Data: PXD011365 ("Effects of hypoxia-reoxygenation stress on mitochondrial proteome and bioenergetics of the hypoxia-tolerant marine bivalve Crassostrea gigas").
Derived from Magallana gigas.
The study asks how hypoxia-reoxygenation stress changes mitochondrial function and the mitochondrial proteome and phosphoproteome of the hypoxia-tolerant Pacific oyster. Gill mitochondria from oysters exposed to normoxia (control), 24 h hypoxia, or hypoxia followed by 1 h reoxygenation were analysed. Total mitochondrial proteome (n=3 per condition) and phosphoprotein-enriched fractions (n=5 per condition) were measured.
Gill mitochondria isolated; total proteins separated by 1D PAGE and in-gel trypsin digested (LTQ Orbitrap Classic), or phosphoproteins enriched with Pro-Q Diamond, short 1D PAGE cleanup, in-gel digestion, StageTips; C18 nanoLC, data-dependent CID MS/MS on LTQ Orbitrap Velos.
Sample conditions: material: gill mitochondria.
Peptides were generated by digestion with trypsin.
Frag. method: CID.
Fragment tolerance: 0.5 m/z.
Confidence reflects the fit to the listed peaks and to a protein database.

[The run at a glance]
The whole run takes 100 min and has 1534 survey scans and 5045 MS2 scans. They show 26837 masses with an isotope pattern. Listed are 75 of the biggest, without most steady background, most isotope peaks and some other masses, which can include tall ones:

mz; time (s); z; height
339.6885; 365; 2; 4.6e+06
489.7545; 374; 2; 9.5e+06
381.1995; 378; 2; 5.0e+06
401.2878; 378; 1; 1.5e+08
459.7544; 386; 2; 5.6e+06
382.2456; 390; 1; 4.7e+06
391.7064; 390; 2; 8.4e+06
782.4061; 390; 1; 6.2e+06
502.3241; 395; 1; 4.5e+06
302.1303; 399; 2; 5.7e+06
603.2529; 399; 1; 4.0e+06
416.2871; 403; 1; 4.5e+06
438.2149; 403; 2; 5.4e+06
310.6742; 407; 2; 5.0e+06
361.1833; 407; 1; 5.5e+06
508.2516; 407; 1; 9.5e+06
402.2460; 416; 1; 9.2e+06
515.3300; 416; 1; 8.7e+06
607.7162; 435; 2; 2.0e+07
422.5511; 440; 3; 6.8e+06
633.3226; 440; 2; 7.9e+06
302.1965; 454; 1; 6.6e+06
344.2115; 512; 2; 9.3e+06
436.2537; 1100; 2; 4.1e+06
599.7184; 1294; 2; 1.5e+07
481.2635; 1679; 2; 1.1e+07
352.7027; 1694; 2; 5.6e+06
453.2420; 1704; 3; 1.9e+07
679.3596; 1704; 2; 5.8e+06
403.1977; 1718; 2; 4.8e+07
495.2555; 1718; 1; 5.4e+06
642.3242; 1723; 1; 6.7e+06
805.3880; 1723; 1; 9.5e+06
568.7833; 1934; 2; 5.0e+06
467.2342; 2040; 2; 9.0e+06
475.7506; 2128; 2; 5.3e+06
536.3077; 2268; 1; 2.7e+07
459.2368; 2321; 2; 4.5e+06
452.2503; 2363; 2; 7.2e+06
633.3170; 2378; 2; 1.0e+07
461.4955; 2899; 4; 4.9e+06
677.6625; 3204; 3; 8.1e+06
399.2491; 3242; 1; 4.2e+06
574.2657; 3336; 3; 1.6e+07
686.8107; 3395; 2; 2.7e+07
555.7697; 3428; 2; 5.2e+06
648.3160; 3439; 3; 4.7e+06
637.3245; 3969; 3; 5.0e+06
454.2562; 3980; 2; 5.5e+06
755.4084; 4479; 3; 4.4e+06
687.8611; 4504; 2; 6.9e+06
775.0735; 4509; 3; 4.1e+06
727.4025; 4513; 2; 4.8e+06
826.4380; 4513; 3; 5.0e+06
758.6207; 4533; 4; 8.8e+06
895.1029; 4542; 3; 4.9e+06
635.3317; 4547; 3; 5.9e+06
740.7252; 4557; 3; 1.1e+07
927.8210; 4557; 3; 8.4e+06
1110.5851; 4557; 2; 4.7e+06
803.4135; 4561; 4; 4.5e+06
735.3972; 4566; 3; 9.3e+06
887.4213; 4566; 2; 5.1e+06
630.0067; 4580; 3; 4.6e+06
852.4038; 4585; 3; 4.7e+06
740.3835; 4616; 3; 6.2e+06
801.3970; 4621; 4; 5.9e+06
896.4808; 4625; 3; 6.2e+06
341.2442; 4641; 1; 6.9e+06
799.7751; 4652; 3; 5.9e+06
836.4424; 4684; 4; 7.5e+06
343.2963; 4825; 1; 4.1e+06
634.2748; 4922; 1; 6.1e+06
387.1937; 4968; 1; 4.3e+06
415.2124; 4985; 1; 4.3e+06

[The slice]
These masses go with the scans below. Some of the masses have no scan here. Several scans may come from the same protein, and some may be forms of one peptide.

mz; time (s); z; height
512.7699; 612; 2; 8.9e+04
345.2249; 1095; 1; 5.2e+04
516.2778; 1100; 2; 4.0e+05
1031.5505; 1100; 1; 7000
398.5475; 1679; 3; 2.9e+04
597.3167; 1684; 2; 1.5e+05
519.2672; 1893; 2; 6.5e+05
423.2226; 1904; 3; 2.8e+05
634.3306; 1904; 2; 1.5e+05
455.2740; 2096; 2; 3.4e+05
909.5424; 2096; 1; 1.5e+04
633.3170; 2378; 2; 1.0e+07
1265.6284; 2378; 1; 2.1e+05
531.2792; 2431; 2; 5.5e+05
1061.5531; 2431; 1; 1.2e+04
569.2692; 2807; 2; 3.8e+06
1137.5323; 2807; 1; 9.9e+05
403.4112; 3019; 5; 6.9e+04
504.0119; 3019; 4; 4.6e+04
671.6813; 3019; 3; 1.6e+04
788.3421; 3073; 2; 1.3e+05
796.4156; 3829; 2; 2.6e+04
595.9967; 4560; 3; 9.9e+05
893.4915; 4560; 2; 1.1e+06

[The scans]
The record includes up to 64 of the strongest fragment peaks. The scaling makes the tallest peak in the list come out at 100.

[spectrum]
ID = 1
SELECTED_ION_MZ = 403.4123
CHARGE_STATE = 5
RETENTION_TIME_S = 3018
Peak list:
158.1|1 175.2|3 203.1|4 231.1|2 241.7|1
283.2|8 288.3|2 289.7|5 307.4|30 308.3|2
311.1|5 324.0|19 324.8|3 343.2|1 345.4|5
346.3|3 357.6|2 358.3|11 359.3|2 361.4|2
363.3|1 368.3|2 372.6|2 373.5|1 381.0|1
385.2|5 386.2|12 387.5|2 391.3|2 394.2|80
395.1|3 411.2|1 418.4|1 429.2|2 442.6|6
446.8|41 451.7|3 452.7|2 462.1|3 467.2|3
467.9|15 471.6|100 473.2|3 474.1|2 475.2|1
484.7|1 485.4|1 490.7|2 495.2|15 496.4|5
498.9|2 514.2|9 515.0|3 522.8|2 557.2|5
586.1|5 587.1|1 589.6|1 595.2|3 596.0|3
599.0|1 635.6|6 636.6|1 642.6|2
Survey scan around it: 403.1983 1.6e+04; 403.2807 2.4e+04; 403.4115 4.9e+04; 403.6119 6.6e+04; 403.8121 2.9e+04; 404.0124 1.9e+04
Interpretation: MVNEALKEEIKDMHGLR
Conf.: very high
Source protein: BolA-like protein 3 (A0A8W8K8H5, Magallana gigas)
Peak identities:
ion	m/z
y1	175.2
y5++	307.4
y8+++	324.0
b7++	394.2
b12+++	467.9
y13+++ or b9-H2O++	514.2

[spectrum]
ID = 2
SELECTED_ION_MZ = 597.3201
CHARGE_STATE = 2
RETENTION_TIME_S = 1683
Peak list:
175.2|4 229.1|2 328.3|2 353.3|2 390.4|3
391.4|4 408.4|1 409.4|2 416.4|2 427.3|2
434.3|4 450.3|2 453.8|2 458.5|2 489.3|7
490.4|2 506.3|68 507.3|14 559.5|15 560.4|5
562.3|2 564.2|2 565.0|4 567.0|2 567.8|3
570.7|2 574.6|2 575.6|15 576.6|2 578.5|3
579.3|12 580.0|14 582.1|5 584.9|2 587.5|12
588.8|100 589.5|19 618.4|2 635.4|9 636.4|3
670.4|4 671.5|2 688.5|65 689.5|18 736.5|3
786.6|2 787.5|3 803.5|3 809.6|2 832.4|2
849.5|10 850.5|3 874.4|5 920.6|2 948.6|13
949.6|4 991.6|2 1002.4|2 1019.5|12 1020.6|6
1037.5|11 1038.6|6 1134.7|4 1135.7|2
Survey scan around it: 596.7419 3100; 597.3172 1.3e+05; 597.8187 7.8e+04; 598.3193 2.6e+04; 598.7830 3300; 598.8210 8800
Interpretation: RYADETLVAR
Conf.: very high
Source protein: Inter-alpha-trypsin inhibitor heavy chain H4 (CGI_10013971, K1R8N0, Magallana gigas)
Peak identities:
ion	m/z
y1	175.2
y5	559.5
y6	688.5
y7	803.5
y8	874.4
y9	1037.5
b3	391.4
b4	506.3
b5	635.4
b6	736.5
b7	849.5
b8	948.6
b9	1019.5
y3-NH3	328.3
y6-H2O	670.4
b4-NH3	489.3
b5-NH3	618.4
a9	991.6
precursor-H2O++	588.8
b4-NH3 M+1	490.4
b4 M+1	507.3
y5 M+1	560.4
b5 M+1	636.4
y6 M+1	689.5
b7 M+1	850.5
b8 M+1	949.6
y9 M+1	1038.6

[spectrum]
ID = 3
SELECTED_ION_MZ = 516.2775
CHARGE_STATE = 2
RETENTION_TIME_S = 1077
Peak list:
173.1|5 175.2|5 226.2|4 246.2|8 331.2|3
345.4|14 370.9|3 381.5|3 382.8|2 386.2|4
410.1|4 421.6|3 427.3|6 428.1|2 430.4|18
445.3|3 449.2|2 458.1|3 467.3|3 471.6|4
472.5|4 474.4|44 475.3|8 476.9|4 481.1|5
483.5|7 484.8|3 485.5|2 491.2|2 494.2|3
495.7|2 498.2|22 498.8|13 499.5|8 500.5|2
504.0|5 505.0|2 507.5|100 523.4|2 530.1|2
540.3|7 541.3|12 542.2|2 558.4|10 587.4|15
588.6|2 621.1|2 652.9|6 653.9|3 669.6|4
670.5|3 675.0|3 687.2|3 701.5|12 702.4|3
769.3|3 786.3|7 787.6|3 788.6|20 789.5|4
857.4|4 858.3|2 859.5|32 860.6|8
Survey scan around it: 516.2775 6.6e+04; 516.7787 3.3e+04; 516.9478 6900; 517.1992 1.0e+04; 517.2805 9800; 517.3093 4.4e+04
Interpretation: ATASNIEVAR
Conf.: very high
Source protein: Inter-alpha-trypsin inhibitor heavy chain H4 (CGI_10013971, K1R8N0, Magallana gigas)
Peak identities:
ion	m/z
y1	175.2
y2	246.2
y3	345.4
y4	474.4
y5	587.4
y6	701.5
y7	788.6
y8	859.5
y8++	430.4
b2	173.1
b4	331.2
b5	445.3
b6	558.4
b9	857.4
b3-H2O	226.2
b5-H2O	427.3
b6-H2O	540.3
b6-NH3	541.3
precursor-H2O++	507.5
b5-H2O M+1	428.1
y4 M+1	475.3
b6-NH3 M+1	542.2
y5 M+1	588.6
y6 M+1	702.4
y7 M+1	789.5
b9 M+1	858.3
y8 M+1	860.6

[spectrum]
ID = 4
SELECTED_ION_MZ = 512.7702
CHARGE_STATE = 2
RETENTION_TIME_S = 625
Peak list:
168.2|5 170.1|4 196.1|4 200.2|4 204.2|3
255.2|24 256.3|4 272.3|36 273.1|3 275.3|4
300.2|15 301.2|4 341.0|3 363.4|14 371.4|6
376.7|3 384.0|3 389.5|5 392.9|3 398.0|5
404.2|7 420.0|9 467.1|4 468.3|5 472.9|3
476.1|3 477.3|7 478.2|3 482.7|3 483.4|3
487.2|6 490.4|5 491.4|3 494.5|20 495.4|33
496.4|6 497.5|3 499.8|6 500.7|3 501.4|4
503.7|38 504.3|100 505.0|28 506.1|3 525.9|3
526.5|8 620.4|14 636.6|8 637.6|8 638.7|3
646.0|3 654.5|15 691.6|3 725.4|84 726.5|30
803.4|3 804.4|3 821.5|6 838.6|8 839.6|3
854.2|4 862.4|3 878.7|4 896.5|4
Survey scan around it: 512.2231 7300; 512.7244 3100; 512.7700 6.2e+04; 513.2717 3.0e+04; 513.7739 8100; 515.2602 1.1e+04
Interpretation: WLAQHNAGK
Conf.: very high
Source protein: Cytochrome b-c1 complex subunit 9 (CGI_10008752, K1QVJ4, Magallana gigas)
Peak identities:
ion	m/z
y2	204.2
y3	275.3
y4	389.5
y5	526.5
y6	654.5
y7	725.4
y7++	363.4
y8	838.6
y8++	420.0
b2	300.2
b3	371.4
b8	878.7
a2	272.3
precursor-H2O++	503.7
y7 M+1	726.5
y8 M+1	839.6

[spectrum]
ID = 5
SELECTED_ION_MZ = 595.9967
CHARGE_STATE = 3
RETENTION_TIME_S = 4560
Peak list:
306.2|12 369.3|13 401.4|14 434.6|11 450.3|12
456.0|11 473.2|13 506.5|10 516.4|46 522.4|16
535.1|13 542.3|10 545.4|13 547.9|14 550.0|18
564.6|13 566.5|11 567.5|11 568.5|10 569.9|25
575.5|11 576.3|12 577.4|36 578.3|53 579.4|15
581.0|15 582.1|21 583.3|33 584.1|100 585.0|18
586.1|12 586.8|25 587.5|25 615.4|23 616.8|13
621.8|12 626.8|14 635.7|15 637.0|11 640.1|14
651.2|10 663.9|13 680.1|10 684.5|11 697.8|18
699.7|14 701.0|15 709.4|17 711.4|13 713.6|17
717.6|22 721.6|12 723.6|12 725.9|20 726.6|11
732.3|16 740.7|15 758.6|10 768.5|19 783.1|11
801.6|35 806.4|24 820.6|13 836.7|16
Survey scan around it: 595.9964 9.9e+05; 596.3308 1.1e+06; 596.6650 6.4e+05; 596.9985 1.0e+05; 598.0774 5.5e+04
Interpretation: GSTNINTALIDAVDLLR
Conf.: very high
Source protein: Inter-alpha-trypsin inhibitor heavy chain H4 (CGI_10013971, K1R8N0, Magallana gigas)
Peak identities:
ion	m/z
y3	401.4
y4	516.4
y5	615.4
y7	801.6
y10++	550.0
b5	473.2
b6	587.5
b12-H2O++	577.4

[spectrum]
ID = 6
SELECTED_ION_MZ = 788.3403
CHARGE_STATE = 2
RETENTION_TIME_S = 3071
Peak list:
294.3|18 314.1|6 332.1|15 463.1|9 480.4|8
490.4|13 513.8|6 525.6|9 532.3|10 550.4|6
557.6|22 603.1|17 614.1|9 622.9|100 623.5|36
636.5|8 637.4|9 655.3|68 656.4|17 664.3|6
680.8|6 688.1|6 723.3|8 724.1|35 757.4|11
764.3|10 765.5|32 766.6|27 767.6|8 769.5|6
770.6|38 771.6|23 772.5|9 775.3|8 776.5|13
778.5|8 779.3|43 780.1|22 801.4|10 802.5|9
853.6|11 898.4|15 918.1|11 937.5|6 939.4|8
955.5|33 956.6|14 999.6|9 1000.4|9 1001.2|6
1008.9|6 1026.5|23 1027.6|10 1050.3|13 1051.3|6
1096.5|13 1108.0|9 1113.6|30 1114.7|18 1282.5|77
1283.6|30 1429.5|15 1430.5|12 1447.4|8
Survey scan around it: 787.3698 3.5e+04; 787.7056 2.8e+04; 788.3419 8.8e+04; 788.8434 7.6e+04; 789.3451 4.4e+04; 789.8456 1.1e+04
Interpretation: (ac)-SSDMSAGDFRGEFK
Conf.: very high
Source protein: Uncharacterized protein (A0A8W8KF41, Magallana gigas)
Peak identities:
ion	m/z
y2	294.3
y4	480.4
y5	636.5
y7	898.4
y8	955.5
y9	1026.5
y9++	513.8
y10	1113.6
y10++	557.6
y11++	622.9
y12++	680.8
y13++	724.1
b3	332.1
b4	463.1
b5	550.4
b10	1096.5
b12	1282.5
y8-H2O	937.5
b3-H2O	314.1
b5-H2O	532.3
b8-H2O	775.3
precursor-H2O++	779.3
y8 M+1	956.6
y9 M+1	1027.6
y10 M+1	1114.7
b12 M+1	1283.6

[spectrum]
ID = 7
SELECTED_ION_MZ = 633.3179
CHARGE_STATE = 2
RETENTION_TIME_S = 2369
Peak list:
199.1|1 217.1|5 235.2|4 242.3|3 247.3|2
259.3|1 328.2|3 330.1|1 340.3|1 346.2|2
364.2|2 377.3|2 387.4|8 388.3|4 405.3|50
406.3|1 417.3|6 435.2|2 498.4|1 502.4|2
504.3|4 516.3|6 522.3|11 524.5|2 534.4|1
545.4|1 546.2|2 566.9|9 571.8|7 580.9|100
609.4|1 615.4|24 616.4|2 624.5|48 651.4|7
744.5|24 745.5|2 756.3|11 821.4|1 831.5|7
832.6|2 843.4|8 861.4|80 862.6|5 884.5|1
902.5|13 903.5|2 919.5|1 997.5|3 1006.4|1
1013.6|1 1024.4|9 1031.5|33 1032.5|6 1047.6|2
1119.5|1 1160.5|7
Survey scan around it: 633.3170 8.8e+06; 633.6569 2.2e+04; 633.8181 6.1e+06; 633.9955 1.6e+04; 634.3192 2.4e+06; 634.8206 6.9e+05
Interpretation: KLYPIESAEES
Conf.: very high
Source protein: Cytochrome b-c1 complex subunit 9 (CGI_10008752, K1QVJ4, Magallana gigas)
Peak identities:
ion	m/z
y2	235.2
y3	364.2
y4	435.2
y5	522.3
y6	651.4
y8	861.4
y9	1024.4
b2	242.3
b3	405.3
b5	615.4
b6	744.5
b7	831.5
b8	902.5
b9	1031.5
b9++	516.3
b10	1160.5
b10++	580.9
y2-H2O	217.1
y3-H2O	346.2
y4-H2O	417.3
y5-H2O	504.3
y8-H2O	843.4
b3-H2O	387.4
precursor-H2O++	624.5
b3 M+1	406.3
b5 M+1	616.4
b6 M+1	745.5
b7 M+1	832.6
y8 M+1	862.6
b8 M+1	903.5
b9 M+1	1032.5

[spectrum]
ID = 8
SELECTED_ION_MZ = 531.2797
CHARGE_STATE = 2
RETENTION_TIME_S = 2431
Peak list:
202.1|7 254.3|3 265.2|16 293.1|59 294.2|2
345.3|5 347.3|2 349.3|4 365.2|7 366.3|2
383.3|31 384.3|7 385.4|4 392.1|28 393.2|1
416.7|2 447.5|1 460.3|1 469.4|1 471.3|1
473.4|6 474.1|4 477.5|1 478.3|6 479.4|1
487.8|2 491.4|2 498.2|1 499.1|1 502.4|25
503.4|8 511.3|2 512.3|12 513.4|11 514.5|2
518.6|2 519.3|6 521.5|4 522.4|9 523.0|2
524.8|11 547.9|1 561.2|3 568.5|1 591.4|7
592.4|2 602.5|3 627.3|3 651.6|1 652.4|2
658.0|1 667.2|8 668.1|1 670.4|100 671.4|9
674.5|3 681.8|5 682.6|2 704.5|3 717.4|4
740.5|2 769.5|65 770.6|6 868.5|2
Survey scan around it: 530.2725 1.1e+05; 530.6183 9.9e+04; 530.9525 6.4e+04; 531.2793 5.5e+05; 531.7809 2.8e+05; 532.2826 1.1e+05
Interpretation: YEVPLDTPK
Conf.: high
Source protein: P-type domain-containing protein (A0A8W8P450, Magallana gigas)
Peak identities:
ion	m/z
y3	345.3
y6	670.4
y7	769.5
b2	293.1
b3	392.1
b6	717.4
a2	265.2
precursor-H2O++	522.4
b3 M+1	393.2
y6 M+1	671.4
y7 M+1	770.6

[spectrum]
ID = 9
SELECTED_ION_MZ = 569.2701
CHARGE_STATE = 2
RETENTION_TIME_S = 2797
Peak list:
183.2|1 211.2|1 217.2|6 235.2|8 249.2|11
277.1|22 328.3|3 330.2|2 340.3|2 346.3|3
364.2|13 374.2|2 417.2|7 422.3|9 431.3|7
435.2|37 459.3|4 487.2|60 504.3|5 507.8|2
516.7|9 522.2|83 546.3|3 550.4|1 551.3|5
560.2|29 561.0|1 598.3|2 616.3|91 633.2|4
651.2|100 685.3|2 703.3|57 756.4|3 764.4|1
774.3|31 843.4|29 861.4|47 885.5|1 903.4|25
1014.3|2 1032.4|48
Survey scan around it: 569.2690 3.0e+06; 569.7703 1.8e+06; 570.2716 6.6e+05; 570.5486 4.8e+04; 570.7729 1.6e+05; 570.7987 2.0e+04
Against scan 7, this peptide measures about 128.10 Da lighter. Recurring here: scan 7's y2, y3, y4, y5, y6 and y8. Shifted by that mass: scan 7's b3 to 277.1 (b2 here), b5 to 487.2 (b4 here), b6 to 616.3 (b5 here), b7 to 703.3 (b6 here), b8 to 774.3 (b7 here).
Interpretation: LYPIESAEES
Conf.: very high
Source protein: Cytochrome b-c1 complex subunit 9 (CGI_10008752, K1QVJ4, Magallana gigas)
Peak identities:
ion	m/z
y2	235.2
y3	364.2
y4	435.2
y5	522.2
y6	651.2
y8	861.4
b2	277.1
b3	374.2
b4	487.2
b5	616.3
b6	703.3
b7	774.3
b8	903.4
b9	1032.4
y2-H2O	217.2
y4-H2O	417.2
y5-H2O	504.3
y6-H2O	633.2
y8-H2O	843.4
b5-H2O	598.3
b6-H2O	685.3
b7-H2O	756.4
a2	249.2
a4	459.3
precursor-H2O++	560.2

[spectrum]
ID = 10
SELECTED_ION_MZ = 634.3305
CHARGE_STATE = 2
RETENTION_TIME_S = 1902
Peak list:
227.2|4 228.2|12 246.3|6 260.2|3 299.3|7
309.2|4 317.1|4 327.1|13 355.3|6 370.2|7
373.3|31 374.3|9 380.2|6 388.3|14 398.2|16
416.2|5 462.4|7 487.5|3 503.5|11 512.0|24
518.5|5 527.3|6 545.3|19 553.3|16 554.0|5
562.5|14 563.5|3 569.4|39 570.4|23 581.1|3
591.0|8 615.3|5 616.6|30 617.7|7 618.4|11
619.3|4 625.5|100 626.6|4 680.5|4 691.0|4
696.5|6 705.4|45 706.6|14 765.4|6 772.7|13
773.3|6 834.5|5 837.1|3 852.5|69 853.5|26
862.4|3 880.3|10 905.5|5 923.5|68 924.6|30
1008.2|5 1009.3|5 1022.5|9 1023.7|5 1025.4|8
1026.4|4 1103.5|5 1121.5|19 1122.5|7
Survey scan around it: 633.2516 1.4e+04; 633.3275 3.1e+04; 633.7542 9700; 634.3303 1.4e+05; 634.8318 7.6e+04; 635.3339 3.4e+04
Interpretation: SGTVAFSDDKLK
Conf.: very high
Source protein: Roadblock/LAMTOR2 domain-containing protein (A0A8W8L4I8, Magallana gigas)
Peak identities:
ion	m/z
y2	260.2
y3	388.3
y4	503.5
y5	618.4
y6	705.4
y7	852.5
y8	923.5
y8++	462.4
y9	1022.5
y9++	512.0
y10++	562.5
y11++	591.0
b3	246.3
b5	416.2
b8	765.4
b9	880.3
b11	1121.5
y3-H2O	370.2
y7-H2O	834.5
y8-H2O	905.5
b3-H2O	228.2
b4-H2O	327.1
b5-H2O	398.2
b6-H2O	545.3
b9-H2O	862.4
b11-H2O	1103.5
a4	317.1
precursor-H2O++	625.5
y5 M+1	619.3
y6 M+1	706.6
y7 M+1	853.5
y8 M+1	924.6
y9 M+1	1023.7
b11 M+1	1122.5

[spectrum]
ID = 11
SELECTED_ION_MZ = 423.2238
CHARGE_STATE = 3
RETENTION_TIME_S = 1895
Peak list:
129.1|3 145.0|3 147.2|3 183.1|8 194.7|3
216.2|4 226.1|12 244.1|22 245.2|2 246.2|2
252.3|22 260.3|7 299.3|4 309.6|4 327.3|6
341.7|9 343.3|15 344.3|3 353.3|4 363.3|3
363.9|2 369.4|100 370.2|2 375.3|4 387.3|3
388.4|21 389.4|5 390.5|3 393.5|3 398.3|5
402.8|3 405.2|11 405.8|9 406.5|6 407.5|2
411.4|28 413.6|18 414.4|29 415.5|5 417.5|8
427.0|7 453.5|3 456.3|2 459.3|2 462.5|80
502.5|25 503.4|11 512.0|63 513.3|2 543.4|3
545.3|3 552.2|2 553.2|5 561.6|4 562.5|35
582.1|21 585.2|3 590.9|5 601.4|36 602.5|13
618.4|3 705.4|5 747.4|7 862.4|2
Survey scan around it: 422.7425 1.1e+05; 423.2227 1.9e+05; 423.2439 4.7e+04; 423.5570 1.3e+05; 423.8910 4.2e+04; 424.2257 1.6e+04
The same neutral mass as scan 10, in a different charge state and at about the same time. Shared peaks include scan 10's y2, y3, y5, y6, y8++, y9++, y10++ and y11++.
Interpretation: SGTVAFSDDKLK
Conf.: very high
Source protein: Roadblock/LAMTOR2 domain-containing protein (A0A8W8L4I8, Magallana gigas)
Peak identities:
ion	m/z
y1	147.2
y2	260.3
y3	388.4
y4++	252.3
y5	618.4
y6	705.4
y6++	353.3
y7++	427.0
y8++	462.5
y9++	512.0
y9+++	341.7
y10++	562.5
y11++	590.9
y5-NH3	601.4
y11-H2O++	582.1
b5-H2O	398.3
y3 M+1	389.4
y5-NH3 M+1	602.5

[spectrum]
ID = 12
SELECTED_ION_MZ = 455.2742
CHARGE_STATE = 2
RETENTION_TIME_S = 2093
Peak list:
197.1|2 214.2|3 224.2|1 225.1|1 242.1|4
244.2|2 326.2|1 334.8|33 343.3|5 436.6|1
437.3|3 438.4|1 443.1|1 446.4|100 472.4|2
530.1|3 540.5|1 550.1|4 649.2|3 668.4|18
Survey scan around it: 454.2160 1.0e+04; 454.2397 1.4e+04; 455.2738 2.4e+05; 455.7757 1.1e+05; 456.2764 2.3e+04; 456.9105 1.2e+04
Interpretation: QIPVEVPK
Conf.: very high
Source protein: Uncharacterized protein (A0A8W8KF41, Magallana gigas)
Peak identities:
ion	m/z
y2	244.2
y3	343.3
y6	668.4
y6++	334.8
b2	242.1
a2	214.2
precursor-H2O++	446.4

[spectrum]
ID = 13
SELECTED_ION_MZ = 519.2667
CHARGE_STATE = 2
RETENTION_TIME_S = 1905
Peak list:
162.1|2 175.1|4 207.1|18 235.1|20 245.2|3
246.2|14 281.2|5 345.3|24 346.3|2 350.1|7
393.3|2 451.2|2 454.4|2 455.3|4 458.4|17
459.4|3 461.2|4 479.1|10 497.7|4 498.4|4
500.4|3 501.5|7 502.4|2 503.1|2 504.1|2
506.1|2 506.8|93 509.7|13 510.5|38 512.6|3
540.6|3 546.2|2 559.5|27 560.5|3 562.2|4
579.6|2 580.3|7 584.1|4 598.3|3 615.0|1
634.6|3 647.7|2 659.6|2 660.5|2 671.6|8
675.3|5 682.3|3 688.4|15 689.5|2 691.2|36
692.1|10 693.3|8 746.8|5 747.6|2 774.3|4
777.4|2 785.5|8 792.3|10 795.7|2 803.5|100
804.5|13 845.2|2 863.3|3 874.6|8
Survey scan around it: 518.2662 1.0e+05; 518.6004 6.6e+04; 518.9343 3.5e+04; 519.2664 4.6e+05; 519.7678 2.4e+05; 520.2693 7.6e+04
Relative to scan 2, the neutral mass is about 156.11 Da lighter. Recurring here: that scan's y1, y5, y6, y7 and y8. Moved by the same mass: that scan's b3 to 235.1 (b2 here), b4 to 350.1 (b3 here), b5 to 479.1 (b4 here), b6 to 580.3 (b5 here), b8 to 792.3 (b7 here).
Interpretation: YADETLVAR
Conf.: very high
Source protein: Inter-alpha-trypsin inhibitor heavy chain H4 (CGI_10013971, K1R8N0, Magallana gigas)
Peak identities:
ion	m/z
y1	175.1
y2	246.2
y3	345.3
y4	458.4
y5	559.5
y6	688.4
y7	803.5
y8	874.6
b2	235.1
b3	350.1
b4	479.1
b5	580.3
b7	792.3
y7-H2O	785.5
b4-H2O	461.2
b5-H2O	562.2
b6-H2O	675.3
b7-H2O	774.3
a2	207.1
a4	451.2
precursor-H2O++	510.5
y4 M+1	459.4
y5 M+1	560.5
y6 M+1	689.5
y7 M+1	804.5

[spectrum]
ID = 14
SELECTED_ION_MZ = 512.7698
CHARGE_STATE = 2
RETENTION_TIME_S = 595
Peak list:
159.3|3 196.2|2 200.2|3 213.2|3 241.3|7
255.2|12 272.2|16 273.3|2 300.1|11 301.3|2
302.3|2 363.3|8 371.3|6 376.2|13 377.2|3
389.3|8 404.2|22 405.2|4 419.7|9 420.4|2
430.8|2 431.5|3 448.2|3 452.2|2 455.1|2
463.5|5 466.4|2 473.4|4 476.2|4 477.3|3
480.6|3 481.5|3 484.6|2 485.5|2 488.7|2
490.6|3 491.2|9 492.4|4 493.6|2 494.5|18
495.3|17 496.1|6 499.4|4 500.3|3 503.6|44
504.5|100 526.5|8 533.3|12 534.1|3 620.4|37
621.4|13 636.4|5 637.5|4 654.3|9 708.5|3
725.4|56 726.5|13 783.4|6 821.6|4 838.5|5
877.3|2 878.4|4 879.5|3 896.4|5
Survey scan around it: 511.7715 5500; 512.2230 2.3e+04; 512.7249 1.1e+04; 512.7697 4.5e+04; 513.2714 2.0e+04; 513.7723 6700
Same precursor as scan 4. Shared peaks include that scan's b2, b3, y4, y6, y7, y8 and y8++.
Interpretation: WLAQHNAGK
Conf.: very high
Source protein: Cytochrome b-c1 complex subunit 9 (CGI_10008752, K1QVJ4, Magallana gigas)
Peak identities:
ion	m/z
y4	389.3
y6	654.3
y7	725.4
y8	838.5
y8++	419.7
b2	300.1
b3	371.3
b4	499.4
b5	636.4
y7-NH3	708.5
a2	272.2
precursor-H2O++	503.6
y7 M+1	726.5

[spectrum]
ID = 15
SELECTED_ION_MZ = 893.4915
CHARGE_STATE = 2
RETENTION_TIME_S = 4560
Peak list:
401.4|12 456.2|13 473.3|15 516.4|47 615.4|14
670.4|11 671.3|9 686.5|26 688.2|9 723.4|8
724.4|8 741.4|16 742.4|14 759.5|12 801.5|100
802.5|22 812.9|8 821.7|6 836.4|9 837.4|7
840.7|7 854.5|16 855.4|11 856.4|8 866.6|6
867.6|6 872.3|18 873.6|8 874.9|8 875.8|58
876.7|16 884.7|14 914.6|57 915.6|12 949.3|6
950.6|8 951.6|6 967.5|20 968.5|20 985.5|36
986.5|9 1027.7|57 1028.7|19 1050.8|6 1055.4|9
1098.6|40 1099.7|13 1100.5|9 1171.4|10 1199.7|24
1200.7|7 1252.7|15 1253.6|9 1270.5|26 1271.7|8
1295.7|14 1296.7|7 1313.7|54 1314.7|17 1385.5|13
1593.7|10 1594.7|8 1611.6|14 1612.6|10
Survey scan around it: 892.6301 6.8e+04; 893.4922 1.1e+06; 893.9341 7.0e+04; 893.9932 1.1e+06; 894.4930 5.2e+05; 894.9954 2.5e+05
The same neutral mass as scan 5, at another charge and at about the same time. The peaks in common include scan 5's b5, y3, y4, y5 and y7.
Interpretation: GSTNINTALIDAVDLLR
Conf.: very high
Source protein: Inter-alpha-trypsin inhibitor heavy chain H4 (CGI_10013971, K1R8N0, Magallana gigas)
Peak identities:
ion	m/z
y3	401.4
y4	516.4
y5	615.4
y6	686.5
y7	801.5
y8	914.6
y9	1027.7
y10	1098.6
y11	1199.7
y12	1313.7
y15++	821.7
b5	473.3
b7	688.2
b8	759.5
b9	872.3
b10	985.5
b12	1171.4
b13	1270.5
y12-H2O	1295.7
b5-NH3	456.2
b7-H2O	670.4
b8-H2O	741.4
b9-H2O	854.5
b10-H2O	967.5
b13-H2O	1252.7
b16-H2O	1593.7
precursor-H2O++	884.7
y7 M+1	802.5
y8 M+1	915.6
b10 M+1	986.5
y9 M+1	1028.7
y10 M+1	1099.7
y11 M+1	1200.7
b13-H2O M+1	1253.6
b13 M+1	1271.7
y12 M+1	1314.7
b16-H2O M+1	1594.7

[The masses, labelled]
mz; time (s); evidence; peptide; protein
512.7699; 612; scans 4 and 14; WLAQHNAGK; Cytochrome b-c1 complex subunit 9 (K1QVJ4)
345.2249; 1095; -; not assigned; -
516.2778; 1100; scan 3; ATASNIEVAR; Inter-alpha-trypsin inhibitor heavy chain H4 (K1R8N0)
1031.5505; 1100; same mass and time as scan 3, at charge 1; ATASNIEVAR; Inter-alpha-trypsin inhibitor heavy chain H4 (K1R8N0)
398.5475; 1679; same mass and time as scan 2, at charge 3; RYADETLVAR; Inter-alpha-trypsin inhibitor heavy chain H4 (K1R8N0)
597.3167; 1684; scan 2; RYADETLVAR; Inter-alpha-trypsin inhibitor heavy chain H4 (K1R8N0)
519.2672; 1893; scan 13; YADETLVAR; Inter-alpha-trypsin inhibitor heavy chain H4 (K1R8N0)
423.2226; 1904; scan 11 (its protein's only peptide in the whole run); SGTVAFSDDKLK; Roadblock/LAMTOR2 domain-containing protein (A0A8W8L4I8) (rests on one peptide)
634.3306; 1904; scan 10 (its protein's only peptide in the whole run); SGTVAFSDDKLK; Roadblock/LAMTOR2 domain-containing protein (A0A8W8L4I8) (rests on one peptide)
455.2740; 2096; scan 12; QIPVEVPK; Uncharacterized protein (A0A8W8KF41)
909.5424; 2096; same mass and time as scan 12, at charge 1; QIPVEVPK; Uncharacterized protein (A0A8W8KF41)
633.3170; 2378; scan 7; KLYPIESAEES; Cytochrome b-c1 complex subunit 9 (K1QVJ4)
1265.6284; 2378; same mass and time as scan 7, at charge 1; KLYPIESAEES; Cytochrome b-c1 complex subunit 9 (K1QVJ4)
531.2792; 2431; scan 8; YEVPLDTPK; P-type domain-containing protein (A0A8W8P450)
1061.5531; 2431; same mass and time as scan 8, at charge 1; YEVPLDTPK; P-type domain-containing protein (A0A8W8P450)
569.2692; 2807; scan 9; LYPIESAEES; Cytochrome b-c1 complex subunit 9 (K1QVJ4)
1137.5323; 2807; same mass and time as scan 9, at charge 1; LYPIESAEES; Cytochrome b-c1 complex subunit 9 (K1QVJ4)
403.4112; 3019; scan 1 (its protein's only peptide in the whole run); MVNEALKEEIKDMHGLR; BolA-like protein 3 (A0A8W8K8H5) (rests on one peptide)
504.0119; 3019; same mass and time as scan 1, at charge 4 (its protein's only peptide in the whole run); MVNEALKEEIKDMHGLR; BolA-like protein 3 (A0A8W8K8H5) (rests on one peptide)
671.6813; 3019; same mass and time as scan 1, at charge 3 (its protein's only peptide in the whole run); MVNEALKEEIKDMHGLR; BolA-like protein 3 (A0A8W8K8H5) (rests on one peptide)
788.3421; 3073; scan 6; (ac)-SSDMSAGDFRGEFK; Uncharacterized protein (A0A8W8KF41)
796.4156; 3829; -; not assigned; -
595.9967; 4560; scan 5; GSTNINTALIDAVDLLR; Inter-alpha-trypsin inhibitor heavy chain H4 (K1R8N0)
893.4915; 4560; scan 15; GSTNINTALIDAVDLLR; Inter-alpha-trypsin inhibitor heavy chain H4 (K1R8N0)

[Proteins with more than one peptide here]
- Scans 2, 3, 5, 13 and 15: 4 peptides of Inter-alpha-trypsin inhibitor heavy chain H4 (CGI_10013971, K1R8N0, Magallana gigas). These scans cover residues 277-313 of its 612 residues.
- Scans 4, 7, 9 and 14: 3 peptides of Cytochrome b-c1 complex subunit 9 (CGI_10008752, K1QVJ4, Magallana gigas). These scans cover residues 40-48 and 55-65 of its 90 residues.
- Scans 6 and 12: 2 peptides of Uncharacterized protein (A0A8W8KF41, Magallana gigas). These scans cover residues 2-15 and 56-63 of its 138 residues.